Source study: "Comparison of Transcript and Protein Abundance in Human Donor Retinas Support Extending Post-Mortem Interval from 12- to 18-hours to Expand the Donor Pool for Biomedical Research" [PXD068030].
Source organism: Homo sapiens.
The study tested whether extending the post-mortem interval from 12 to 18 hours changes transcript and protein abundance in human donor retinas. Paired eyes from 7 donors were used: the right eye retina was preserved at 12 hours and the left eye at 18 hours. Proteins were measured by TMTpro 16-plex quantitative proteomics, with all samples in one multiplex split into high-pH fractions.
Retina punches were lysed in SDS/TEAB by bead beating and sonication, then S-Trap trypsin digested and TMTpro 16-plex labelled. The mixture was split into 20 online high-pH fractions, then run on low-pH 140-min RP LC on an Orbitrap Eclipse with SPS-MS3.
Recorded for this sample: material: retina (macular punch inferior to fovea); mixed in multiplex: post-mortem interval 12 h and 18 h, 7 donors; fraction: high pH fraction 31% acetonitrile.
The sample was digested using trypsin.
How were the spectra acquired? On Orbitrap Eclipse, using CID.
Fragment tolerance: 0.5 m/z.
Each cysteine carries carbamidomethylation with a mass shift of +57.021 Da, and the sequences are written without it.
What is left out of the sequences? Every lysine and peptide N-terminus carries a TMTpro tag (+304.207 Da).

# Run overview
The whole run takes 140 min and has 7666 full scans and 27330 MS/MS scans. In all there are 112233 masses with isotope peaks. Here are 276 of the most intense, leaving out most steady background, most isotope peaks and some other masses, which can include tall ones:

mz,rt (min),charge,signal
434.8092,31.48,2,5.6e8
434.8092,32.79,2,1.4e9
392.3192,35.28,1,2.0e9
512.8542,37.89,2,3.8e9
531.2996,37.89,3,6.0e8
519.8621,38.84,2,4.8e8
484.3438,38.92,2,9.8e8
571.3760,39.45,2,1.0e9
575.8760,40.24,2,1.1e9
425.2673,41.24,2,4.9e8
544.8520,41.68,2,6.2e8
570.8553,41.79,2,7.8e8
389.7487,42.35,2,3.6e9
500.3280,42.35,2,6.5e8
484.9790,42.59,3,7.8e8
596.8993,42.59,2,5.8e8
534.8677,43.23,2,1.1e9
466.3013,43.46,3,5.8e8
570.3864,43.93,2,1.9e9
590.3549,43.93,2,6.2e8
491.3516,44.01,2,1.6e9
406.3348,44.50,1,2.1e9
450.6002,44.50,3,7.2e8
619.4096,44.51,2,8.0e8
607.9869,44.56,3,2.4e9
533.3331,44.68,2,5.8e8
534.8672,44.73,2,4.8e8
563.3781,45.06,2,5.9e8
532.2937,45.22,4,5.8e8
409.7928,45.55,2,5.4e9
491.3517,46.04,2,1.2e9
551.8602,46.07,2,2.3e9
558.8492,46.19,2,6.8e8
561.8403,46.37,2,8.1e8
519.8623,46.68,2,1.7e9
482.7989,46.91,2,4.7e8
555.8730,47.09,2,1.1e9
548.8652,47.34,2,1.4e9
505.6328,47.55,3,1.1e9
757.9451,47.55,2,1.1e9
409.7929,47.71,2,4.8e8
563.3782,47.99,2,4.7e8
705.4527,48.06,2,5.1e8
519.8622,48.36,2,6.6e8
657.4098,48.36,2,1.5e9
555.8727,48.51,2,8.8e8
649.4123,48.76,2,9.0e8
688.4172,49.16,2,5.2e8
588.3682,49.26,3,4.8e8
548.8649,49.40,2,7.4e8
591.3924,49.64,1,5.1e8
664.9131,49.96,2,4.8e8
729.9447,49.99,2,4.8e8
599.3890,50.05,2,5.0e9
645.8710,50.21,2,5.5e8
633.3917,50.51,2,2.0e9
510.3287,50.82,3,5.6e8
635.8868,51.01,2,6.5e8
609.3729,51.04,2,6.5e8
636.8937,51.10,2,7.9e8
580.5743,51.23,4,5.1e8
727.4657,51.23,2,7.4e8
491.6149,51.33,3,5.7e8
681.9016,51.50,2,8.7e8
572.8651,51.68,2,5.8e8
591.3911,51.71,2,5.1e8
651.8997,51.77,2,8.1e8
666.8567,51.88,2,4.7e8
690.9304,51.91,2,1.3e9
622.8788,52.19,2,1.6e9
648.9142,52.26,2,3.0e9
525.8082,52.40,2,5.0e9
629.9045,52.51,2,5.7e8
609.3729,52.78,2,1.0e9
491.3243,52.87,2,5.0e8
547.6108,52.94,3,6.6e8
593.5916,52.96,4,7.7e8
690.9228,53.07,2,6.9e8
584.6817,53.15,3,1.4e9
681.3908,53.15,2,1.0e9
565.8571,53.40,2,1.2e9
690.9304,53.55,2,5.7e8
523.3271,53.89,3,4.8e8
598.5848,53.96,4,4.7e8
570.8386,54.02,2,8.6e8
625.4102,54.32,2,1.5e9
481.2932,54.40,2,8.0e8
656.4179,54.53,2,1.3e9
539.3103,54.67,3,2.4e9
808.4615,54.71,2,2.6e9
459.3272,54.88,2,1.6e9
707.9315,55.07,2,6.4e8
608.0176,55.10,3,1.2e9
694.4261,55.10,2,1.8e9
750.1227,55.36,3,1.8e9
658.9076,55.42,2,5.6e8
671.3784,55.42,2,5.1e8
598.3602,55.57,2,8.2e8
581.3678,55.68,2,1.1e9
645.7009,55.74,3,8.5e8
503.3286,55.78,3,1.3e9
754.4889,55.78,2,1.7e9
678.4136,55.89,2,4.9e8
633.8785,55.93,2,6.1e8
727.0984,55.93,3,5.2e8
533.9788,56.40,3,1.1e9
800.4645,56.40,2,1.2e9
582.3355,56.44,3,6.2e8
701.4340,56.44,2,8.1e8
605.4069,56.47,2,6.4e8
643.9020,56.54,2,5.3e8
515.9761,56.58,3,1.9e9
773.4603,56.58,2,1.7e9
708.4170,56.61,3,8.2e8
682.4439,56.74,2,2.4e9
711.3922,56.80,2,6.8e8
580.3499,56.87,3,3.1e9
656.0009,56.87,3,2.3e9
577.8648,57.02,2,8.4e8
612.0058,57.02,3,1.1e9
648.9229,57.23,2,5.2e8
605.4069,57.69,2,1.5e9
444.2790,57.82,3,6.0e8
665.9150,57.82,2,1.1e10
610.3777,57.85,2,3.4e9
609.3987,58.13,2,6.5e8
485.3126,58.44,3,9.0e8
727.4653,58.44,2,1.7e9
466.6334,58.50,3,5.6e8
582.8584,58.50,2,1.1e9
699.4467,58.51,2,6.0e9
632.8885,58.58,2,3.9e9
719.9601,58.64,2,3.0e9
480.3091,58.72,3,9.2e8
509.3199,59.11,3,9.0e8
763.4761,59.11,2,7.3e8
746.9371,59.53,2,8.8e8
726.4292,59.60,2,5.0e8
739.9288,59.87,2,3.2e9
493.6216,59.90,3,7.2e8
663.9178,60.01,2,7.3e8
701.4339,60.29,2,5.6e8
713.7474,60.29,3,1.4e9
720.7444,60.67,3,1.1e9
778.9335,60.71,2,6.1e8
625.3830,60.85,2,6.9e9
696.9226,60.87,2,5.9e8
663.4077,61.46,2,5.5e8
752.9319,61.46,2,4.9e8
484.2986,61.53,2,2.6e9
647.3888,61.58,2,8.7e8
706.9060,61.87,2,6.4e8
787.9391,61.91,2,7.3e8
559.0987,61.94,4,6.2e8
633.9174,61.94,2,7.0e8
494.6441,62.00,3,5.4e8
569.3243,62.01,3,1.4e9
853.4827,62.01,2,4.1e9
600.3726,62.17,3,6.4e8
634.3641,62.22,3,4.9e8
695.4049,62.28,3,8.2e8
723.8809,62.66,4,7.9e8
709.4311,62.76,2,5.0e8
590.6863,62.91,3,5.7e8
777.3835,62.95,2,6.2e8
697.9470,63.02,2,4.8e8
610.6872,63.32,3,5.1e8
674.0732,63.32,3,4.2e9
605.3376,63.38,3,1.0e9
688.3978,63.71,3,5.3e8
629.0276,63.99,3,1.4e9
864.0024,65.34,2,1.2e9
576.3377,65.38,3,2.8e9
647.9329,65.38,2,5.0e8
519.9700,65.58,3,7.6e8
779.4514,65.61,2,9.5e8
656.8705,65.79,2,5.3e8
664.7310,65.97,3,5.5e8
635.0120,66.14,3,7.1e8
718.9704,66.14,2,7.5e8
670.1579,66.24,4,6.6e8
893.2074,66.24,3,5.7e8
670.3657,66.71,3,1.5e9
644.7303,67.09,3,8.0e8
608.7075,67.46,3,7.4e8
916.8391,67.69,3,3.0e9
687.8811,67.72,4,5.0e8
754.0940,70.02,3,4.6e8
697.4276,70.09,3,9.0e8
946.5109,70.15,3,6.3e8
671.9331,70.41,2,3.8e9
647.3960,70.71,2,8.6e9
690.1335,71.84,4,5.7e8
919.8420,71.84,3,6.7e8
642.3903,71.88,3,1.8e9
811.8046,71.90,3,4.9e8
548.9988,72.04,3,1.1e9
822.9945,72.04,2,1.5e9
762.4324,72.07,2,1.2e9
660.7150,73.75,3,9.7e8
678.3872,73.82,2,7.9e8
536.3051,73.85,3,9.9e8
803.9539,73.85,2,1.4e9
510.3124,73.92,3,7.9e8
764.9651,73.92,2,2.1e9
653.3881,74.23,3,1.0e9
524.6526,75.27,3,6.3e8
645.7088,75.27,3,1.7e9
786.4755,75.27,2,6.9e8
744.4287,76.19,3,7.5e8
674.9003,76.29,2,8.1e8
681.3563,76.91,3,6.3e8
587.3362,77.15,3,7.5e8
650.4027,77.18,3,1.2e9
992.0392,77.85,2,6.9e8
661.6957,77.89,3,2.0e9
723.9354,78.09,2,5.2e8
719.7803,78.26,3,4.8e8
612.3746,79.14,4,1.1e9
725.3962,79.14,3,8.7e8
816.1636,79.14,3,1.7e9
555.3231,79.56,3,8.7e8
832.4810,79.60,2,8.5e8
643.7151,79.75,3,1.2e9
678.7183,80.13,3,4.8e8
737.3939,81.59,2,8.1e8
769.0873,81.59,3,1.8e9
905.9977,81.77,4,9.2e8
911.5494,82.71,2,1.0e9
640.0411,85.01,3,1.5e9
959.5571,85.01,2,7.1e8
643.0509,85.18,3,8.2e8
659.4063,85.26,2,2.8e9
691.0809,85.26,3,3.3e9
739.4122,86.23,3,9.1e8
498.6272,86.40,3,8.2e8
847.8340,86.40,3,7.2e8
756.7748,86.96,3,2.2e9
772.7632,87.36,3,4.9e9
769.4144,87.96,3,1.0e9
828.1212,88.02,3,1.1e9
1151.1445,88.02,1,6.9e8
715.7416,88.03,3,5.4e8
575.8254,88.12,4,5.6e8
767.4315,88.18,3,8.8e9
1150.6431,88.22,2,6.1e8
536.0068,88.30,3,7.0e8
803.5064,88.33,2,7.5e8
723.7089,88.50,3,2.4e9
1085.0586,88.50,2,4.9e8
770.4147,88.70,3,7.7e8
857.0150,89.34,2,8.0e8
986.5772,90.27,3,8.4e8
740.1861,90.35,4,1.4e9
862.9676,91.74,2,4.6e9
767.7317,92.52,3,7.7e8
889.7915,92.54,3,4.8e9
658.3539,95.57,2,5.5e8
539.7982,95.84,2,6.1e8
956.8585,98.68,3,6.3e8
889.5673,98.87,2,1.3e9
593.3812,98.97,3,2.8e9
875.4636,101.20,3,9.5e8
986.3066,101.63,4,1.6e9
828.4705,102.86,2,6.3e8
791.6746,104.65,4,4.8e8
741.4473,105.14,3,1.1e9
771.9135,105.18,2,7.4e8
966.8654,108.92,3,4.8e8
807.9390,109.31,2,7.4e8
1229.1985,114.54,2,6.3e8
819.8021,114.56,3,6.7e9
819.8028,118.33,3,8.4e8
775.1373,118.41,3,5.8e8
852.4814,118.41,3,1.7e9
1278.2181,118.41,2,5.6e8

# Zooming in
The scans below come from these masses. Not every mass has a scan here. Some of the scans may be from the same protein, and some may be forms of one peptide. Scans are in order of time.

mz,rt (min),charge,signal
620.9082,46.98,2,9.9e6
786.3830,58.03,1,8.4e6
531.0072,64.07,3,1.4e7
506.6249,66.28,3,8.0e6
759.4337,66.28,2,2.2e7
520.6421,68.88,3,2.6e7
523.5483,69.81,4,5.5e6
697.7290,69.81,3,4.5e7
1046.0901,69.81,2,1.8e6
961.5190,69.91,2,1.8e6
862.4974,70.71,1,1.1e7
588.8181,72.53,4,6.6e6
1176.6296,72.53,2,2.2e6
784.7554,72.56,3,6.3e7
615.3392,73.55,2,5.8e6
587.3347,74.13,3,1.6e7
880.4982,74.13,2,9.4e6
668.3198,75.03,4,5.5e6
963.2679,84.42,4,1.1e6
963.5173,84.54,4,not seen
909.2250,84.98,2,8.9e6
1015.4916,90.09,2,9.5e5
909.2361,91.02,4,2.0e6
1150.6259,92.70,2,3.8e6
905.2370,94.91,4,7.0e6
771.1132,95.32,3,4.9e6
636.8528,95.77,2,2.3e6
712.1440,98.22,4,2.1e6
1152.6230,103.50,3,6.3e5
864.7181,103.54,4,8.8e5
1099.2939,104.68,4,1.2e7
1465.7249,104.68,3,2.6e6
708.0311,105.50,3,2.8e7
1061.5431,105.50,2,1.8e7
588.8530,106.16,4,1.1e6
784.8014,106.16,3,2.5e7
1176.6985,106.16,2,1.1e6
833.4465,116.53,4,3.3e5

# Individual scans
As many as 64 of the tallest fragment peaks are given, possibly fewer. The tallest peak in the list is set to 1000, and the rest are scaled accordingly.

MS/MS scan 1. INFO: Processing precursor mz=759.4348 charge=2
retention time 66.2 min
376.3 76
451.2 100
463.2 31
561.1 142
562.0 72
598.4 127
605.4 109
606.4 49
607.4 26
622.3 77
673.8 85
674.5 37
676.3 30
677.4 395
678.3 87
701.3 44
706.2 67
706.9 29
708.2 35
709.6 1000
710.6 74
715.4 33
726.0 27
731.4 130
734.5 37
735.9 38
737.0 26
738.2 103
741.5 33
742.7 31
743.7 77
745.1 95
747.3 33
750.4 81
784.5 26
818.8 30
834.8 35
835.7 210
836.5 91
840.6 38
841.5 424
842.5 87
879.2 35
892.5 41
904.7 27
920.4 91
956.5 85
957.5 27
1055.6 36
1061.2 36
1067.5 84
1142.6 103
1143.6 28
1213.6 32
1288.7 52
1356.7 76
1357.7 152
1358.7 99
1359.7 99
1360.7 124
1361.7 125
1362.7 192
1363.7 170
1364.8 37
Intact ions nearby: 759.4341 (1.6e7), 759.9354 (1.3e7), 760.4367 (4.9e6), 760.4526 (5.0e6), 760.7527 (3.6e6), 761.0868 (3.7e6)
Identified fragments:
- 451.2: y1
- 598.4: y2
- 784.5: y3
- 841.5: y4
- 956.5: y5
- 1055.6: y6
- 1142.6: y7
- 376.3: b1
- 463.2: b2
- 677.4: b4
- 734.5: b5
- 920.4: b6
- 1067.5: b7
- 892.5: a6
- 750.4: p-H2O 2+
- 678.3: b4 13C
- 842.5: y4 13C
- 957.5: y5 13C
- 1143.6: y7 13C
Candidates, best first:
  ASVDGWFK (high)

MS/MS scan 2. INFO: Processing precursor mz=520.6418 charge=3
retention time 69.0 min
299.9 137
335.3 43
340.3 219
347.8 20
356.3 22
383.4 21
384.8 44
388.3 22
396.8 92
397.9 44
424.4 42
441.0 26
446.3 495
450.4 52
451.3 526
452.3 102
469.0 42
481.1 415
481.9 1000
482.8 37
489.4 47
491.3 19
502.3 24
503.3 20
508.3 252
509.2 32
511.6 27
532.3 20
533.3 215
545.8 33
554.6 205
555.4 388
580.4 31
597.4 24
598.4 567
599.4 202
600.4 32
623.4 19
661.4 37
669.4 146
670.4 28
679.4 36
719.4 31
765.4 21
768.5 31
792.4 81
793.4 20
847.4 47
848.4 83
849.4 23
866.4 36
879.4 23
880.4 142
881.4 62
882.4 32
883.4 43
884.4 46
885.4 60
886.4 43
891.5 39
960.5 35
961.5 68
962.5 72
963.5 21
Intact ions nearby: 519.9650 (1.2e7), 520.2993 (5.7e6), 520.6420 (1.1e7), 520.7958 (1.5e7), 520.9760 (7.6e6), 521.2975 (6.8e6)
Identified fragments:
- 451.3: y1
- 598.4: y2
- 299.9: y2 2+
- 669.4: y3
- 768.5: y4
- 384.8: y4 2+
- 450.4: y5 2+
- 661.4: b3
- 792.4: b4
- 396.8: b4 2+
- 891.5: b5
- 446.3: b5 2+
- 962.5: b6
- 481.9: b6 2+
- 555.4: b7 2+
- 580.4: y2-H2O
- 452.3: y1 13C
- 599.4: y2 13C
- 670.4: y3 13C
- 793.4: b4 13C
- 963.5: b6 13C
Candidates, best first:
  ENIMVAFK (high)

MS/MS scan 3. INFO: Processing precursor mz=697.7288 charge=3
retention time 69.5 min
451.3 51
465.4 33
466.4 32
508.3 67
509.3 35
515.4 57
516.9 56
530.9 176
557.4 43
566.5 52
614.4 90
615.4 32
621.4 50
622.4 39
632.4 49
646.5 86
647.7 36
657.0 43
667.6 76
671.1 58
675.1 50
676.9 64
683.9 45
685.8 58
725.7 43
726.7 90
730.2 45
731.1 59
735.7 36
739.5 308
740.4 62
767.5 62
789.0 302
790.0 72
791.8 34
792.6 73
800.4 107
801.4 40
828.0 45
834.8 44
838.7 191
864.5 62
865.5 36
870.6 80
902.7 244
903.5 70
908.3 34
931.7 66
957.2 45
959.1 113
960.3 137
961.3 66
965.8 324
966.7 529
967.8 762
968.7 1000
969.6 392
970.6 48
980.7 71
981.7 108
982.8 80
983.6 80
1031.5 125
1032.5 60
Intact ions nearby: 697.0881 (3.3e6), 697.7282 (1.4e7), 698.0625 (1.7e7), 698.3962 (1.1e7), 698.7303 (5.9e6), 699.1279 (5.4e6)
Identified fragments:
- 515.4: y4
- 614.4: y5
- 800.4: y7
- 960.3: y8
- 1031.5: y9
- 931.7: b5
- 530.9: b6 2+
- 646.5: b8 2+
- 739.5: b10 2+
- 789.0: b11 2+
- 838.7: b12 2+
- 902.7: b13 2+
- 959.1: b14 2+
- 615.4: y5 13C
- 801.4: y7 13C
- 961.3: y8 13C
- 1032.5: y9 13C
Candidates, best first:
  LRPLFEACGEVVQIR (high)

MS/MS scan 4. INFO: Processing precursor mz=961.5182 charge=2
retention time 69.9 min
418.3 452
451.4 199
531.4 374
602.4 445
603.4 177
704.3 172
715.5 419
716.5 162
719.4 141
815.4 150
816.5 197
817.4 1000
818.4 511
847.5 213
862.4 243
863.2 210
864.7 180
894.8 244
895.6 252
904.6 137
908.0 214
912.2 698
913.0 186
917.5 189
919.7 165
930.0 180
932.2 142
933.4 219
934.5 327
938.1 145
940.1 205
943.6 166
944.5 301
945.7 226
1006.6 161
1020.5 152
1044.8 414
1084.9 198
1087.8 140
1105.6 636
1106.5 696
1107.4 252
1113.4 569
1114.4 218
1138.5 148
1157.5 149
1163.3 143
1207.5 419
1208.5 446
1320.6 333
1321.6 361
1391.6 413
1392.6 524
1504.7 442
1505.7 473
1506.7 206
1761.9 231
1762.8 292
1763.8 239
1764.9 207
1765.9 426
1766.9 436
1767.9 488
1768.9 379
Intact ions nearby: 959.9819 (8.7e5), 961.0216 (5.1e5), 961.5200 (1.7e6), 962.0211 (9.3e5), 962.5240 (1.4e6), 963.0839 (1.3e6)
Identified fragments:
- 704.3: y6
- 817.4: y7
- 1106.5: y10
- 1207.5: y11
- 1320.6: y12
- 1391.6: y13
- 1504.7: y14
- 418.3: b1
- 531.4: b2
- 602.4: b3
- 715.5: b4
- 816.5: b5
- 1105.6: b8
- 603.4: b3 13C
- 716.5: b4 13C
- 818.4: y7 13C
- 1107.4: y10 13C
- 1505.7: y14 13C
Candidates, best first:
  LLALTSSDLGCQPSR (high)

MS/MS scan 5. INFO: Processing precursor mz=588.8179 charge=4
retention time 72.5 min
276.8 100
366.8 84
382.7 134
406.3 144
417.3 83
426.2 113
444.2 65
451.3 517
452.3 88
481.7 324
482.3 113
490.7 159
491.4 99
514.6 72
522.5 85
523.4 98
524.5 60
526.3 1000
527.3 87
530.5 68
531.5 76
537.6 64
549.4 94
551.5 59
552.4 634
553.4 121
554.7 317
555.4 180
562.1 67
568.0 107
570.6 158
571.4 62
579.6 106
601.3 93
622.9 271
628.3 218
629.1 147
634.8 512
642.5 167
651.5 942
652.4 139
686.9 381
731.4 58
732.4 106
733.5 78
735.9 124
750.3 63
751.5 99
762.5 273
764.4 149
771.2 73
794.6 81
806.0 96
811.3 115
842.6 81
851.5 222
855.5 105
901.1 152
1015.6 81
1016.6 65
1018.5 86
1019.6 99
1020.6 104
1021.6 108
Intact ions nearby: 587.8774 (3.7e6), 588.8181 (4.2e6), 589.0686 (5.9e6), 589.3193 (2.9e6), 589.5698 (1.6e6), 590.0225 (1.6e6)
Identified fragments:
- 451.3: y1
- 552.4: y2
- 276.8: y2 2+
- 406.3: y4 2+
- 549.4: y7 2+
- 622.9: y8 2+
- 686.9: y10 2+
- 751.5: y11 2+
- 764.4: b5
- 526.3: b8 2+
- 554.7: b9 2+
- 628.3: b10 2+
- 735.9: b12 2+
- 901.1: b15 2+
- 762.5: b13-H2O 2+
- 842.6: b14-H2O 2+ or y13-H2O 2+
- 452.3: y1 13C
- 553.4: y2 13C
Candidates, best first:
  AAFGLSEAGFNTACVTK (high)

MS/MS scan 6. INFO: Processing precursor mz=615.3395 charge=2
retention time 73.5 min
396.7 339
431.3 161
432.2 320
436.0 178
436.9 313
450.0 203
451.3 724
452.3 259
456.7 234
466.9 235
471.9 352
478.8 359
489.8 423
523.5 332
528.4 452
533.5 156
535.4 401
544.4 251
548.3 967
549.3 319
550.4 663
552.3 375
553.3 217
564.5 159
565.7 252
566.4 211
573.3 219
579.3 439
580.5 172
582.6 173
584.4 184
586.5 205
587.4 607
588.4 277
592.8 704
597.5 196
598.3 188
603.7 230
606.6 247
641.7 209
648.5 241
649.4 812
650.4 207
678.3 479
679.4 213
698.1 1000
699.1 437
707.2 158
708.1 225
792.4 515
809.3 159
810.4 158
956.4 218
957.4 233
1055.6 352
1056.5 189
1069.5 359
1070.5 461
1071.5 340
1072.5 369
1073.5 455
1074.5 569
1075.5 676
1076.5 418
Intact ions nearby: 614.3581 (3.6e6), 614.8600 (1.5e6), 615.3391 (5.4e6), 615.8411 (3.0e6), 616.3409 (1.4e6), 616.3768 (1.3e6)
Identified fragments:
- 552.3: y4
- 436.0: b1
- 678.3: b3
- 809.3: b4
- 956.4: b5
- 1055.6: b6
- 606.6: p-H2O 2+
- 679.4: b3 13C
- 1056.5: b6 13C
Candidates, best first:
  MIEMFVR (low)
  M[+15.9949]SRNFVR (very low)

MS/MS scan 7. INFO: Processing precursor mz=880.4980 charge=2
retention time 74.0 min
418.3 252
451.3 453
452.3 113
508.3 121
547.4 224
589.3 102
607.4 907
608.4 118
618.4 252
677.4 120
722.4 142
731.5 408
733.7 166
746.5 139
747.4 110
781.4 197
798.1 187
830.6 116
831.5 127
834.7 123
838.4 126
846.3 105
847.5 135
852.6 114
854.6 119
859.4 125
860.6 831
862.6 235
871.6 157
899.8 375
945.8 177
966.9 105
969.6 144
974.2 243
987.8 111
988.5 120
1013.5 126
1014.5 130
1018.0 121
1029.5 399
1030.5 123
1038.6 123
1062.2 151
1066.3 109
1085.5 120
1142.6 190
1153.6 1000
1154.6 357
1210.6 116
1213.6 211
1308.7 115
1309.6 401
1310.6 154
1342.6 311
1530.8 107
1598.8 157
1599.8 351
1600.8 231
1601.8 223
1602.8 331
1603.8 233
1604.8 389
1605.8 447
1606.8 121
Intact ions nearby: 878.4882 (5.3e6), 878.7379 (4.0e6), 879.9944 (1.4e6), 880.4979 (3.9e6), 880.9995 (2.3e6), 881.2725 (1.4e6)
Identified fragments:
- 451.3: y1
- 607.4: y3
- 722.4: y4
- 1029.5: y6
- 1142.6: y7
- 1213.6: y8
- 1342.6: y9
- 418.3: b1
- 547.4: b2
- 618.4: b3
- 731.5: b4
- 1038.6: b6
- 1153.6: b7
- 1210.6: b8
- 1309.6: b9
- 589.3: y3-H2O
- 871.6: p-H2O 2+
- 452.3: y1 13C
- 608.4: y3 13C
- 1030.5: y6 13C
- 1154.6: b7 13C
- 1310.6: b9 13C
Candidates, best first:
  LEALCFDGVK (high)

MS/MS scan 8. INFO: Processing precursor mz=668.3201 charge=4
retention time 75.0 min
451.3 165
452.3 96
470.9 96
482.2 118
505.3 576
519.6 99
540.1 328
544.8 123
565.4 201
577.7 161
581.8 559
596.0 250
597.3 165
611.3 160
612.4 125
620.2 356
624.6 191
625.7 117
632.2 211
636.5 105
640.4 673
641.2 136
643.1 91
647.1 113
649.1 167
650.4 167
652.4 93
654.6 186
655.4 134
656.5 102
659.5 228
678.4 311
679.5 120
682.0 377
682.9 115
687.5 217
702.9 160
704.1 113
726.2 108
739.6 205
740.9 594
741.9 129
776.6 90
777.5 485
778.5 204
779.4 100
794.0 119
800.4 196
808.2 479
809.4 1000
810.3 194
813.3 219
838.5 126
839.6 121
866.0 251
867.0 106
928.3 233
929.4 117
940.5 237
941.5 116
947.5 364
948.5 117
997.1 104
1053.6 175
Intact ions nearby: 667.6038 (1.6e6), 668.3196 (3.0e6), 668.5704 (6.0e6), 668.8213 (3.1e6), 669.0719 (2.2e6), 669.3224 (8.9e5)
Identified fragments:
- 482.2: y3
- 611.3: y4
- 726.2: y5
- 813.3: y6
- 928.3: y7
- 597.3: y9 2+
- 740.9: y12 2+
- 809.4: y13 2+
- 540.1: y13 3+
- 866.0: y14 2+
- 947.5: y15 2+
- 997.1: y16 2+
- 565.4: b2
- 678.4: b3
- 777.5: b4
- 940.5: b5
- 596.0: b7 2+
- 682.0: b9 2+
- 739.6: b10 2+
- 808.2: b11 2+
- 581.8: b12 3+
- 620.2: b13 3+
- 1053.6: b6 or y17 2+
- 679.5: b3 13C
- 778.5: b4 13C
- 929.4: y7 13C
- 941.5: b5 13C
Candidates, best first:
  FLLVYLHGDDHQDSDEFCR (high)

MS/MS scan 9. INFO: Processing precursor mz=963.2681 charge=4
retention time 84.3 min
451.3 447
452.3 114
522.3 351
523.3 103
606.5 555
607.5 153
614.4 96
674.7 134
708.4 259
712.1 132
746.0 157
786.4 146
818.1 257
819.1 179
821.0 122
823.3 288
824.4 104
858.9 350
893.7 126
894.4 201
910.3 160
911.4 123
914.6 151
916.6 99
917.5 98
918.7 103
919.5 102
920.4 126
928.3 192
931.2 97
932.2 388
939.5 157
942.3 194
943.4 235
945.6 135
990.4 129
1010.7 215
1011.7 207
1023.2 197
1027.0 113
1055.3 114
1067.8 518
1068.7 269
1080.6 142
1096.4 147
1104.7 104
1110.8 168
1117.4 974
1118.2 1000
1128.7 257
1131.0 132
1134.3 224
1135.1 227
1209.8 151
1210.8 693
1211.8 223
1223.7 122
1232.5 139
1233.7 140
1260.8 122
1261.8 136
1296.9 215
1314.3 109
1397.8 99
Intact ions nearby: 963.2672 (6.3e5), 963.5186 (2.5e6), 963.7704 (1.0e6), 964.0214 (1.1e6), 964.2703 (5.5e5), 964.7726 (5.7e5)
Identified fragments:
- 451.3: y1
- 522.3: y2
- 708.4: y4
- 823.3: y5
- 894.4: y6
- 858.9: y13 2+
- 606.5: b5 2+
- 818.1: b9 2+
- 918.7: b11 2+
- 1067.8: b14 2+
- 1117.4: b15 2+
- 1260.8: b17 2+
- 452.3: y1 13C
- 523.3: y2 13C
- 824.4: y5 13C
Candidates, best first:
  TMELKPLNVSNNALVWTASDYADGEAK (high)

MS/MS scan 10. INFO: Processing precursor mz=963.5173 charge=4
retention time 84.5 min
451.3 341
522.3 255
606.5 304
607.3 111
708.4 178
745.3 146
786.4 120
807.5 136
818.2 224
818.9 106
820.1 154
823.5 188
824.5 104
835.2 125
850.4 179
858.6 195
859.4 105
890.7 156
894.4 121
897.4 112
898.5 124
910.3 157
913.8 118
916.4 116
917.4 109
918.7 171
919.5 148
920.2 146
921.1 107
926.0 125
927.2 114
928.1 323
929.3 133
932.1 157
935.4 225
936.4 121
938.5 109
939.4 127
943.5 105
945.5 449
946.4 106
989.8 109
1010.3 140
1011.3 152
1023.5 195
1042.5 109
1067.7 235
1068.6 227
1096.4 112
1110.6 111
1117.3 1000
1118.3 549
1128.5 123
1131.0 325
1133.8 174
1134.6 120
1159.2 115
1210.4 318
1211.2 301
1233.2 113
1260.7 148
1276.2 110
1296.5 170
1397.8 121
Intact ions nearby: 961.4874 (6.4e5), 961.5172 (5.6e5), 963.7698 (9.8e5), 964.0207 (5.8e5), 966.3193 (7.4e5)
Identified fragments:
- 451.3: y1
- 522.3: y2
- 708.4: y4
- 823.5: y5
- 894.4: y6
- 606.5: b5 2+
- 818.2: b9 2+
- 918.7: b11 2+
- 1011.3: b13 2+
- 1067.7: b14 2+
- 1117.3: b15 2+
- 1210.4: b16 2+
- 1260.7: b17 2+
- 1296.5: b18 2+
- 824.5: y5 13C
Candidates, best first:
  TMELKPLNVSNNALVWTASDYADGEAK as its M+1 isotope (medium)

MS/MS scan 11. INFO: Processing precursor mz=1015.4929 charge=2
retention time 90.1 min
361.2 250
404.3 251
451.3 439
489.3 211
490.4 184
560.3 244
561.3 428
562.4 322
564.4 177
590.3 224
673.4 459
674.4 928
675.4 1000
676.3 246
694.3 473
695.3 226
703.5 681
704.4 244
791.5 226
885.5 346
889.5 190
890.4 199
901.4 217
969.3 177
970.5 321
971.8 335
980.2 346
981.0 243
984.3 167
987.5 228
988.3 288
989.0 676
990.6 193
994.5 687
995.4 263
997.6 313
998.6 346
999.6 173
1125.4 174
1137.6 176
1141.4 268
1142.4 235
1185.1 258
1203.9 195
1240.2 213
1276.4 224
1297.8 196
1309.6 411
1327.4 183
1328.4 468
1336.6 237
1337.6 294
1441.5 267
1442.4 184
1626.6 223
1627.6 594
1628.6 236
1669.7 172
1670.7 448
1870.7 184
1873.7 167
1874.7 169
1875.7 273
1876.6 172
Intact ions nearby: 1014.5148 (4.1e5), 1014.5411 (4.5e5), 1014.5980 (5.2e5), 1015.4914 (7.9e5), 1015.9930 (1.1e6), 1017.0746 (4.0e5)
Identified fragments:
- 361.2: y3
- 694.3: y6
- 969.3: y8
- 1141.4: y10
- 1327.4: y11
- 1626.6: y13
- 404.3: b1
- 590.3: b2
- 703.5: b3
- 889.5: b4
- 990.6: b5
- 1336.6: b8
- 1669.7: b11
- 675.4: a3
- 695.3: y6 13C
- 704.4: b3 13C
- 1142.4: y10 13C
Candidates, best first:
  VWLWTACDFADGER (fairly high)

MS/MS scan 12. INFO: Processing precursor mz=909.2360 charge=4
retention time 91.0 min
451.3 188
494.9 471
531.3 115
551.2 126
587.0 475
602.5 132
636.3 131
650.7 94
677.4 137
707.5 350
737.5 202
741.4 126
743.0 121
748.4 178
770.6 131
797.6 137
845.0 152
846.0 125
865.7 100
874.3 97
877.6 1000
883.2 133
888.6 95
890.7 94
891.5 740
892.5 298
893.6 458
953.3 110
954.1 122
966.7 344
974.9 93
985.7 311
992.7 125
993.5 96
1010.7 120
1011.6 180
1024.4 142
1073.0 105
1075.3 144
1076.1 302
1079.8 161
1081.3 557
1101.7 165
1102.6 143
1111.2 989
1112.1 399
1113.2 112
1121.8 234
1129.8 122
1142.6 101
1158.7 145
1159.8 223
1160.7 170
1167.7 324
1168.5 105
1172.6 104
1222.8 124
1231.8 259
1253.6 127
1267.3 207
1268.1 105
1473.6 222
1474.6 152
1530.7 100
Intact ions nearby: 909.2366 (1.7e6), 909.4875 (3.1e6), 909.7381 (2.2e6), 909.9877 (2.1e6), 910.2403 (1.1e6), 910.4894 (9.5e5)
Identified fragments:
- 1142.6: y9
- 737.5: y12 2+
- 636.3: y13 3+
- 1111.2: y16 2+
- 741.4: y16 3+
- 1167.7: y17 2+
- 1231.8: y18 2+
- 1267.3: y19 2+
- 531.3: b2
- 602.5: b3
- 891.5: b6
- 494.9: b7 2+
- 1101.7: b8
- 1172.6: b9
- 587.0: b9 2+
- 707.5: b11 2+
- 1081.3: b15 2+
- 1129.8: b16 2+
- 1473.6: y12 or y23 2+
- 892.5: b6 13C
- 1102.6: b8 13C
Candidates, best first:
  LLASSDPLAQIAEDKPYAELWM[+15.9949]GTHPR (high)

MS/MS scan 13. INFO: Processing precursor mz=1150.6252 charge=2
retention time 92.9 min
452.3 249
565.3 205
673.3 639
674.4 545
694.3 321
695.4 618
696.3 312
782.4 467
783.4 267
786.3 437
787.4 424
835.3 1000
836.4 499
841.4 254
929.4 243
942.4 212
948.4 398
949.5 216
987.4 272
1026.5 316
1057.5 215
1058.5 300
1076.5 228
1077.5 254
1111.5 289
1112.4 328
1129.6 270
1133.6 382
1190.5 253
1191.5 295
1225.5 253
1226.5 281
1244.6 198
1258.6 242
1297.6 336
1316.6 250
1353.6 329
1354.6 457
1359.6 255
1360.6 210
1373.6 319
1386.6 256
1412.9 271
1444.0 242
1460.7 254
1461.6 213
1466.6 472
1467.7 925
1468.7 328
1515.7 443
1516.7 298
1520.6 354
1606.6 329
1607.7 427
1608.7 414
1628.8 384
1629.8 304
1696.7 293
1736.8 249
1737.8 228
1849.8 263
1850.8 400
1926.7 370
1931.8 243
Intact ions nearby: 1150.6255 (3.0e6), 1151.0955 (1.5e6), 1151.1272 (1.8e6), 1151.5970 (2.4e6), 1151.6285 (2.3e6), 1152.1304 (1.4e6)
Identified fragments:
- 673.3: y7
- 786.3: y8
- 1057.5: y11
- 1606.6: y16
- 452.3: b1
- 565.3: b2
- 694.3: b3
- 841.4: b4
- 942.4: b5
- 1225.5: b8-H2O
Candidates, best first:
  FLEFTTLSAAELPGSSAVR (fairly high)

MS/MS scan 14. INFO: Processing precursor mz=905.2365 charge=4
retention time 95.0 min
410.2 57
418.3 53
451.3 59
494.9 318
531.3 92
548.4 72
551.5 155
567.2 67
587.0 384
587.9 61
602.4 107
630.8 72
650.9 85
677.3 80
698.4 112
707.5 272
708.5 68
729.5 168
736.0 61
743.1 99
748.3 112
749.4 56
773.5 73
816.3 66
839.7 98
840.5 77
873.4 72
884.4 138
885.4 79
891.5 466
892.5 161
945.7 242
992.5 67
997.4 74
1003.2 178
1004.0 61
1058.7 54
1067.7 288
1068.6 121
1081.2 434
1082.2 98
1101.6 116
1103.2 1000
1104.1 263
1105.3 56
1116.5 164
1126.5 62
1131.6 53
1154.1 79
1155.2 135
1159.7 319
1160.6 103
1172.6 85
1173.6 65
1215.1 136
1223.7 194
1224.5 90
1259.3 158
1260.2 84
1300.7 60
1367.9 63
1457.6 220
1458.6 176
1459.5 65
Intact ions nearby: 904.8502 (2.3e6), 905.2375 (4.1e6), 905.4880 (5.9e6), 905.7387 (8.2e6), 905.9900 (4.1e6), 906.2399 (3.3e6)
Compared with scan 12, the neutral mass is about 16.00 Da lighter. Shared peaks include scan 12's b3, b6, b7 2+, b8, b9, b9 2+, b11 2+ and b15 2+. Shifted by that mass, divided by the ion's charge: scan 12's y9 to 1126.5, y12 2+ to 729.5, y13 3+ to 630.8, y16 2+ to 1103.2, y17 2+ to 1159.7.
Identified fragments:
- 567.2: y5
- 698.4: y6
- 884.4: y7
- 997.4: y8
- 1126.5: y9
- 1457.6: y12
- 729.5: y12 2+
- 945.7: y13 2+
- 630.8: y13 3+
- 1003.2: y14 2+
- 1103.2: y16 2+
- 1159.7: y17 2+
- 773.5: y17 3+
- 1223.7: y18 2+
- 816.3: y18 3+
- 1259.3: y19 2+
- 418.3: b1
- 531.3: b2
- 602.4: b3
- 891.5: b6
- 494.9: b7 2+
- 1101.6: b8
- 551.5: b8 2+
- 1172.6: b9
- 587.0: b9 2+
- 1300.7: b10
- 650.9: b10 2+
- 707.5: b11 2+
- 743.1: b12 2+
- 1081.2: b15 2+
- 1367.9: b20 2+
- 1116.5: b25 3+
- 1058.7: y15-H2O 2+
- 873.4: b6-H2O
- 1067.7: y15 2+ or y26 3+
- 885.4: y7 13C
- 892.5: b6 13C
- 1173.6: b9 13C
- 1458.6: y12 13C
Candidates, best first:
  LLASSDPLAQIAEDKPYAELWMGTHPR (high)

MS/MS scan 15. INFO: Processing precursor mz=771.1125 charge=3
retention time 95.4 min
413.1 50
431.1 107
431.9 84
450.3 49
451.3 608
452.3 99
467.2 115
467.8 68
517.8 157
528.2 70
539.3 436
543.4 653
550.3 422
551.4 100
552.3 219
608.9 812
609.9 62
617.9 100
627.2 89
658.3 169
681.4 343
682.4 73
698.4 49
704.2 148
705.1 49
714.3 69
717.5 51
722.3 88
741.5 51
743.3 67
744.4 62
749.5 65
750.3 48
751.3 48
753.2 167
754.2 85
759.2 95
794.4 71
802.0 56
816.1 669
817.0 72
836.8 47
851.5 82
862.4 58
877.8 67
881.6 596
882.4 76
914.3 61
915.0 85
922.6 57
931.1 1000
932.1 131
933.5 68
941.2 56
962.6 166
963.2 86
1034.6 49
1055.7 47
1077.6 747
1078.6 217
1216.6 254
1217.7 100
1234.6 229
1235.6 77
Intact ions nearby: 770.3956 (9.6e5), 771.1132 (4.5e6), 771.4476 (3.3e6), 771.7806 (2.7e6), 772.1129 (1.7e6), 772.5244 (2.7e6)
Identified fragments:
- 451.3: y1
- 550.3: y2
- 681.4: y3
- 794.4: y4
- 851.5: y5
- 1077.6: y7
- 539.3: y7 2+
- 749.5: b4
- 862.4: b5
- 933.5: b6
- 467.2: b6 2+
- 1034.6: b7
- 517.8: b7 2+
- 1234.6: b9
- 617.9: b9 2+
- 759.2: b12 2+
- 816.1: b13 2+
- 881.6: b14 2+
- 931.1: b15 2+
- 962.6: y6-H2O
- 552.3: b8-H2O 2+
- 1216.6: b9-H2O
- 608.9: b9-H2O 2+
- 452.3: y1 13C
- 551.4: y2 13C
- 682.4: y3 13C
- 1078.6: y7 13C
- 1217.7: b9-H2O 13C
- 1235.6: b9 13C
Candidates, best first:
  EMALLATSLPEGIMVK (high)

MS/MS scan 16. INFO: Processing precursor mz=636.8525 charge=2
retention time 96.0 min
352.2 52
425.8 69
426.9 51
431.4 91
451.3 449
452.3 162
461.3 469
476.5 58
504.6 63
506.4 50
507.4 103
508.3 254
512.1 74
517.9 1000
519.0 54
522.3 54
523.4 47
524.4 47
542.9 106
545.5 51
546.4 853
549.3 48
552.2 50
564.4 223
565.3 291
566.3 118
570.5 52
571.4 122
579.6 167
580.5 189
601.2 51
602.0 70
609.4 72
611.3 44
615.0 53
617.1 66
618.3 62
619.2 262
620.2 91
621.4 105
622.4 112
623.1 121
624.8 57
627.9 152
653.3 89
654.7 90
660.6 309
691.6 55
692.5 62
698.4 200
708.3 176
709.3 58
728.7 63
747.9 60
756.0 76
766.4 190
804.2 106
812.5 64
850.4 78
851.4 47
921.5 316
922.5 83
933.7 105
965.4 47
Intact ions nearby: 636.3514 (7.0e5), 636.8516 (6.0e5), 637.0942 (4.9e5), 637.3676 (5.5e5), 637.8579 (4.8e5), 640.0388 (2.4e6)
Identified fragments:
- 352.2: y3
- 611.3: y6
- 708.3: y7
- 565.3: b2
- 850.4: b5
- 921.5: b6
- 627.9: p-H2O 2+
- 566.3: b2 13C
- 709.3: y7 13C
- 851.4: b5 13C
- 922.5: b6 13C
Candidates, best first:
  FLPGMAIGY (medium)

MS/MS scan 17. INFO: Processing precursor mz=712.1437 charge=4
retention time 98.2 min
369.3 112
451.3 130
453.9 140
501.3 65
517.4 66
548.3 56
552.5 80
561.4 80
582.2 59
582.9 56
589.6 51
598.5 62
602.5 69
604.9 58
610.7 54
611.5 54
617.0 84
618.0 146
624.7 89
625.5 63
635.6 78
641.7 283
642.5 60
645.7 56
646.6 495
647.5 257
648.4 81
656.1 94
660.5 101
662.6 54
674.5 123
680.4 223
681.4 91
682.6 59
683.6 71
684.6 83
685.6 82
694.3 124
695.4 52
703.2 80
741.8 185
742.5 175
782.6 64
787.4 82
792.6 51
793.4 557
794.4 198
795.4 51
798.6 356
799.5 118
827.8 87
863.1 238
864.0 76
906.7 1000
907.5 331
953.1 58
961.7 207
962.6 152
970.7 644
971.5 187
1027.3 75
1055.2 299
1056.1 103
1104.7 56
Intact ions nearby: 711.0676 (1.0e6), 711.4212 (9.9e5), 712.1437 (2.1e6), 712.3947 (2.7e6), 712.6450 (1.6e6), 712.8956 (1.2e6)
Identified fragments:
- 501.3: y4
- 369.3: y6 2+
- 660.5: y11 2+
- 741.8: y12 2+
- 798.6: y13 2+
- 863.1: y14 2+
- 970.7: y16 2+
- 1027.3: y17 2+
- 680.4: b3
- 793.4: b4
- 1055.2: b15 2+
- 906.7: y15 2+ or b5
- 681.4: b3 13C
- 794.4: b4 13C
Candidates, best first:
  LFDLIQSELYVRPDDVHVNIR (high)

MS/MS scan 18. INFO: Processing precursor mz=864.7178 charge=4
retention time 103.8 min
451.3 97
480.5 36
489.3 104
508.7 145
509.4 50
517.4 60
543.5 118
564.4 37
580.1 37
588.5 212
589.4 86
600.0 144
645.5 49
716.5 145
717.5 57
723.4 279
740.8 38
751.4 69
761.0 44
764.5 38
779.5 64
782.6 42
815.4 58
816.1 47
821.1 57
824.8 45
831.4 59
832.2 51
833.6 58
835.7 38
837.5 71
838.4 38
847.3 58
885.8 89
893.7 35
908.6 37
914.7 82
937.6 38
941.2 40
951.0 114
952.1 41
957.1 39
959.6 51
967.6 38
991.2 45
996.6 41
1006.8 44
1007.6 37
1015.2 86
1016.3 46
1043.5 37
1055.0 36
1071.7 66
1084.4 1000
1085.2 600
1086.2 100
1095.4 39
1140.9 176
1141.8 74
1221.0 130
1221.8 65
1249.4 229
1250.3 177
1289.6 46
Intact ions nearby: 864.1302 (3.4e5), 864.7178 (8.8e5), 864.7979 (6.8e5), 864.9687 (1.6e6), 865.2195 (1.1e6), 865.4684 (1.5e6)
Identified fragments:
- 837.5: y15 2+
- 1084.4: y20 2+
- 723.4: y20 3+
- 1140.9: y21 2+
- 1221.0: y22 2+
- 1249.4: y23 2+
- 489.3: b2
- 588.5: b3
- 716.5: b4
- 831.4: b5
- 959.6: b6
- 1289.6: b9
- 589.4: b3 13C
- 717.5: b4 13C
Candidates, best first:
  AIVQDQGCLPGLILFMDHPNPPVVHSALL (fairly high)

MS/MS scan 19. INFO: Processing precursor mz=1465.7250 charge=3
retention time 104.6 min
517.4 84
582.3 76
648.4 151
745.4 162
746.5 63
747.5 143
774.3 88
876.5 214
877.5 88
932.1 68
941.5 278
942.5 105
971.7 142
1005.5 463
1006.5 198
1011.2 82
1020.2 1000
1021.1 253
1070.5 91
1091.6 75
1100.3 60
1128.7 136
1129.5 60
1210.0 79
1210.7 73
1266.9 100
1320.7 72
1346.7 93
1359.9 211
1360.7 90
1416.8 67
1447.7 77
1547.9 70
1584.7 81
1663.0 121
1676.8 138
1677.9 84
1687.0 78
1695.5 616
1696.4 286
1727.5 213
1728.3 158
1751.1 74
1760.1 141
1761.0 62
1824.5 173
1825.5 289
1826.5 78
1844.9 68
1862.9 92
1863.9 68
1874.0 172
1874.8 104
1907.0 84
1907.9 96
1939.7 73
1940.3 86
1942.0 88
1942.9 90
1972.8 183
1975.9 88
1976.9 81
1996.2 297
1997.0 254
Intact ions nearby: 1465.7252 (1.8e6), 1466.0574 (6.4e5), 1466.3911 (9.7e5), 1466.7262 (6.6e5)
Identified fragments:
- 582.3: y2
- 745.4: y3
- 941.5: y5
- 1070.5: y6
- 1346.7: y8
- 1447.7: y9
- 1584.7: y10
- 1942.0: y13
- 971.7: y13 2+
- 1020.2: y14 2+
- 1100.3: y15 2+
- 1128.7: y16 2+
- 1210.0: y17 2+
- 1359.9: y19 2+
- 1695.5: y25 2+
- 1760.1: y26 2+
- 1824.5: y27 2+
- 1874.0: y28 2+
- 1939.7: y29 2+
- 1996.2: y30 2+
- 517.4: b2
- 648.4: b3
- 747.5: b4
- 876.5: b5
- 1005.5: b6
- 1320.7: b9
- 1547.9: b11
- 774.3: b11 2+
- 1676.8: b12
- 1862.9: b13
- 932.1: b13 2+
- 1975.9: b14
- 1663.0: b25 2+
- 1727.5: b26 2+
- 1825.5: b28 2+
- 1907.0: b29 2+
- 1972.8: b30 2+
- 1416.8: b10-H2O
- 1266.9: y18 2+ or b19-H2O 2+
- 746.5: y3 13C
- 877.5: b5 13C
- 942.5: y5 13C
- 1006.5: b6 13C
- 1677.9: b12 13C
- 1863.9: b13 13C
- 1942.9: y13 13C
- 1976.9: b14 13C
Candidates, best first:
  VLMVEEPSMNLEWLYGCPPPYHTFEEPVYMK as its M+1 isotope (high)

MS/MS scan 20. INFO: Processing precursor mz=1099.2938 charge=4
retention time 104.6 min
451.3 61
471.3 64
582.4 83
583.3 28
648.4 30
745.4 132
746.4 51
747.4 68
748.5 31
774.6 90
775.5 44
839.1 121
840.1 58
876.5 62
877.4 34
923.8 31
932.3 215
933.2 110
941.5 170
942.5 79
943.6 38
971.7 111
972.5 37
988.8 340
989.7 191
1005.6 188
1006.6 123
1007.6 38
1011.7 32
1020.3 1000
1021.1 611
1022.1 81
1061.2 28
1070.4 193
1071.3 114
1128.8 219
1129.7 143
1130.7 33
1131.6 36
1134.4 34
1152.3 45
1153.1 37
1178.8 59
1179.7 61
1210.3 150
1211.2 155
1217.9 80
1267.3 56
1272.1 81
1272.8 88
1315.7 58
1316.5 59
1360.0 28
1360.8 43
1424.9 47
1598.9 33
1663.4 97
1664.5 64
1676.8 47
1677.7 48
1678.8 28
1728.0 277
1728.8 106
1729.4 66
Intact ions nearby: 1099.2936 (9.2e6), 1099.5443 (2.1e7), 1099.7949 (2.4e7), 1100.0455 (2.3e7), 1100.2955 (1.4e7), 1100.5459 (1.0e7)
Identified fragments:
- 451.3: y1
- 582.4: y2
- 745.4: y3
- 941.5: y5
- 471.3: y5 2+
- 971.7: y13 2+
- 1020.3: y14 2+
- 1128.8: y16 2+
- 1210.3: y17 2+
- 648.4: b3
- 747.4: b4
- 876.5: b5
- 1005.6: b6
- 774.6: b11 2+
- 1676.8: b12
- 932.3: b13 2+
- 988.8: b14 2+
- 1070.4: b15 2+
- 1178.8: b17 2+
- 1061.2: b15-H2O 2+
- 583.3: y2 13C
- 746.4: y3 13C
- 748.5: b4 13C
- 877.4: b5 13C
- 942.5: y5 13C
- 1006.6: b6 13C
- 1677.7: b12 13C
Candidates, best first:
  VLMVEEPSMNLEWLYGCPPPYHTFEEPVYMK (high)

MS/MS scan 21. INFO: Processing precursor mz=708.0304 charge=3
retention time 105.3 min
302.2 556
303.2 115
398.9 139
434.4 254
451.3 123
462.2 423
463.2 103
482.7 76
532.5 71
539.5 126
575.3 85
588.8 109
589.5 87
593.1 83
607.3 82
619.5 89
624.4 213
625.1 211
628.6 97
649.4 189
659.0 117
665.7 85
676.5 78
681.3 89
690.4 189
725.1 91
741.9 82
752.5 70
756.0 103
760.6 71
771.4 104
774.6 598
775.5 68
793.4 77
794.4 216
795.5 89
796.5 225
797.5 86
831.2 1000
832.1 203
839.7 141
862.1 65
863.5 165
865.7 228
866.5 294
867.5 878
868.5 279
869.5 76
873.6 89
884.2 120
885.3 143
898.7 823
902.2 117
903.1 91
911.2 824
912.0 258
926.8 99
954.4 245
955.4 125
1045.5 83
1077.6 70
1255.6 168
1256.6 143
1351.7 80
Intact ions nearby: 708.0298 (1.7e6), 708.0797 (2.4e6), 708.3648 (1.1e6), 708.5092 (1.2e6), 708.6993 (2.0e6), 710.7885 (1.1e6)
Identified fragments:
- 302.2: y2
- 462.2: y3
- 575.3: y4
- 771.4: y6
- 1045.5: y8
- 1255.6: y10
- 649.4: b4
- 796.5: b5
- 867.5: b6
- 482.7: b7 2+
- 1077.6: b8
- 539.5: b8 2+
- 619.5: b9 2+
- 1351.7: b10
- 676.5: b10 2+
- 725.1: b11 2+
- 774.6: b12 2+
- 831.2: b13 2+
- 911.2: b14 2+
- 463.2: y3 13C
- 797.5: b5 13C
- 868.5: b6 13C
- 1256.6: y10 13C
Candidates, best first:
  SVSAFAPICNPVLCPW (high)

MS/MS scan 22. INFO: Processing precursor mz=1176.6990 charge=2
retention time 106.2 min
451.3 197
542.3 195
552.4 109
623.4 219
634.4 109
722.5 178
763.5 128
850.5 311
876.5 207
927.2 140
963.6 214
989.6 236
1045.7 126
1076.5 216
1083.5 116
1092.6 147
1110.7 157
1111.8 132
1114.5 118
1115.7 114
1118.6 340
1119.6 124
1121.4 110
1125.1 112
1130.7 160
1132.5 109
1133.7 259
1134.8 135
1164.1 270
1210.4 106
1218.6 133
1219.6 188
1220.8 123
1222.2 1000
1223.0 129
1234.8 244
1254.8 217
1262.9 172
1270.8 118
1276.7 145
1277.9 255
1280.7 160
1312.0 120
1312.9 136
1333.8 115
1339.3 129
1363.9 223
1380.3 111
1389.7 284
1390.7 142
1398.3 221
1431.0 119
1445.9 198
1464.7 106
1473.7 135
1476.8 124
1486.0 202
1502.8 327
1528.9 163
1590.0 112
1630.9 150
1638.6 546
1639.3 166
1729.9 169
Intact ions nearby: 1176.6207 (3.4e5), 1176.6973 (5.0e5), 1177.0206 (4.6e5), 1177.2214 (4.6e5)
Identified fragments:
- 451.3: y1
- 552.4: y2
- 623.4: y3
- 722.5: y4
- 850.5: y5
- 963.6: y6
- 1133.7: y8
- 1234.8: y9
- 1363.9: y10
- 1476.8: y11
- 1590.0: y12
- 634.4: b3
- 763.5: b4
- 876.5: b5
- 989.6: b6
- 1118.6: b7
- 1219.6: b8
- 1276.7: b9
- 1389.7: b10
- 1502.8: b11
- 1630.9: b12
- 1729.9: b13
- 1119.6: b7 13C
- 1134.8: y8 13C
- 1220.8: b8 13C
- 1390.7: b10 13C
Candidates, best first:
  TVEELLETGLIQVATK (high)

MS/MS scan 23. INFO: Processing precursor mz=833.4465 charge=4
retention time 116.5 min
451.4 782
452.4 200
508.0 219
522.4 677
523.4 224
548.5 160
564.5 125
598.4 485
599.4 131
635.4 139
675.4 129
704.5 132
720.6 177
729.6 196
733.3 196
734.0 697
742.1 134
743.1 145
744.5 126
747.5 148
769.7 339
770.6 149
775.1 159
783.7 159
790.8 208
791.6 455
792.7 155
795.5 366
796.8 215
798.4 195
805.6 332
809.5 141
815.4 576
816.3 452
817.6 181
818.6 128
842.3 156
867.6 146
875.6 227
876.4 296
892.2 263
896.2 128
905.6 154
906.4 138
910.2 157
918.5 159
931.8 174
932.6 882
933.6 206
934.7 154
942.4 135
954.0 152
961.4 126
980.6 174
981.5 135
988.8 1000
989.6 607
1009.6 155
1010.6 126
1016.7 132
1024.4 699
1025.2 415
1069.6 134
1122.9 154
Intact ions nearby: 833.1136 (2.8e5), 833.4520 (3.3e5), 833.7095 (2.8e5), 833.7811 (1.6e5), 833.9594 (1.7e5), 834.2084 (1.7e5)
Identified fragments: none made
Candidates, best first: no confident match

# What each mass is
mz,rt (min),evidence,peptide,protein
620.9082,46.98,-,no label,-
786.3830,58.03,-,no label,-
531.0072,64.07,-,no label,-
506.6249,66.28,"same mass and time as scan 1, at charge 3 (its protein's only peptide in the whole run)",ASVDGWFK,PRKCB (rests on one peptide)
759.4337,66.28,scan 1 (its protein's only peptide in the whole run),ASVDGWFK,PRKCB (rests on one peptide)
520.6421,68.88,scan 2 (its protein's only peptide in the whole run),ENIMVAFK,AQP4 (rests on one peptide)
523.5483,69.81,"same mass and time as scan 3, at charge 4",LRPLFEACGEVVQIR,SART3
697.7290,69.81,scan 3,LRPLFEACGEVVQIR,SART3
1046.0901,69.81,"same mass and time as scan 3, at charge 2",LRPLFEACGEVVQIR,SART3
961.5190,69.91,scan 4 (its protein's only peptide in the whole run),LLALTSSDLGCQPSR,TMEM192 (rests on one peptide)
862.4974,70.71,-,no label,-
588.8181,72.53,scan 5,AAFGLSEAGFNTACVTK,SDHA
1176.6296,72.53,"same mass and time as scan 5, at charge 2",AAFGLSEAGFNTACVTK,SDHA
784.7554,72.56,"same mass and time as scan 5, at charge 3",AAFGLSEAGFNTACVTK,SDHA
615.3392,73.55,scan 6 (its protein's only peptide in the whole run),MIEMFVR (uncertain),"BABAM1, if the peptide is right (rests on one peptide)"
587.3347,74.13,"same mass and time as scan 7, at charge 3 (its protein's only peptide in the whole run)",LEALCFDGVK,EIF1AY (rests on one peptide)
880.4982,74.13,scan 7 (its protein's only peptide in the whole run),LEALCFDGVK,EIF1AY (rests on one peptide)
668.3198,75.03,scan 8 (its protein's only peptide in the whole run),FLLVYLHGDDHQDSDEFCR,FAF2 (rests on one peptide)
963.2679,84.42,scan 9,TMELKPLNVSNNALVWTASDYADGEAK,RANBP2
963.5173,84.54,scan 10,TMELKPLNVSNNALVWTASDYADGEAK as its M+1 isotope (uncertain),"RANBP2, if the peptide is right"
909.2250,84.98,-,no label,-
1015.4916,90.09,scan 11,VWLWTACDFADGER,RANBP2
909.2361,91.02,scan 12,LLASSDPLAQIAEDKPYAELWM[+15.9949]GTHPR,MPI
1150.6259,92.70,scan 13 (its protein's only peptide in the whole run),FLEFTTLSAAELPGSSAVR,RFTN1 (rests on one peptide)
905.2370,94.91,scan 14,LLASSDPLAQIAEDKPYAELWMGTHPR,MPI
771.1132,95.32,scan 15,EMALLATSLPEGIMVK,UBE2O
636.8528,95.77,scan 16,FLPGMAIGY (uncertain),"SRM, if the peptide is right"
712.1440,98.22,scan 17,LFDLIQSELYVRPDDVHVNIR,RANBP2 (or a close relative)
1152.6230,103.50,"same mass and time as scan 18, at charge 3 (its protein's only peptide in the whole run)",AIVQDQGCLPGLILFMDHPNPPVVHSALL,ARMC1 (rests on one peptide)
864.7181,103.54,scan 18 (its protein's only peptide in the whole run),AIVQDQGCLPGLILFMDHPNPPVVHSALL,ARMC1 (rests on one peptide)
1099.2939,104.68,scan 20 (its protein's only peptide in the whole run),VLMVEEPSMNLEWLYGCPPPYHTFEEPVYMK,MT-CO1 (rests on one peptide)
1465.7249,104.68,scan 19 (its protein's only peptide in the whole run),VLMVEEPSMNLEWLYGCPPPYHTFEEPVYMK as its M+1 isotope,MT-CO1 (rests on one peptide)
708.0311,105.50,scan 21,SVSAFAPICNPVLCPW,ESD
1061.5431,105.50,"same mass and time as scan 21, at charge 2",SVSAFAPICNPVLCPW,ESD
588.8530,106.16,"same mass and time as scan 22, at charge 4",TVEELLETGLIQVATK,KTN1
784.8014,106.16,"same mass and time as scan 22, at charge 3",TVEELLETGLIQVATK,KTN1
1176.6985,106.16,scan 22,TVEELLETGLIQVATK,KTN1
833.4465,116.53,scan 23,no label,-

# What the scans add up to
- Scans 9, 11 and 17: 3 peptides of E3 SUMO-protein ligase RanBP2 (RANBP2, P49792). These scans cover residues 150-170, 2401-2414 and 2990-3016 of its 3224 residues. 1 of the peptides could also come from a close relative. Scan 10 may belong here too.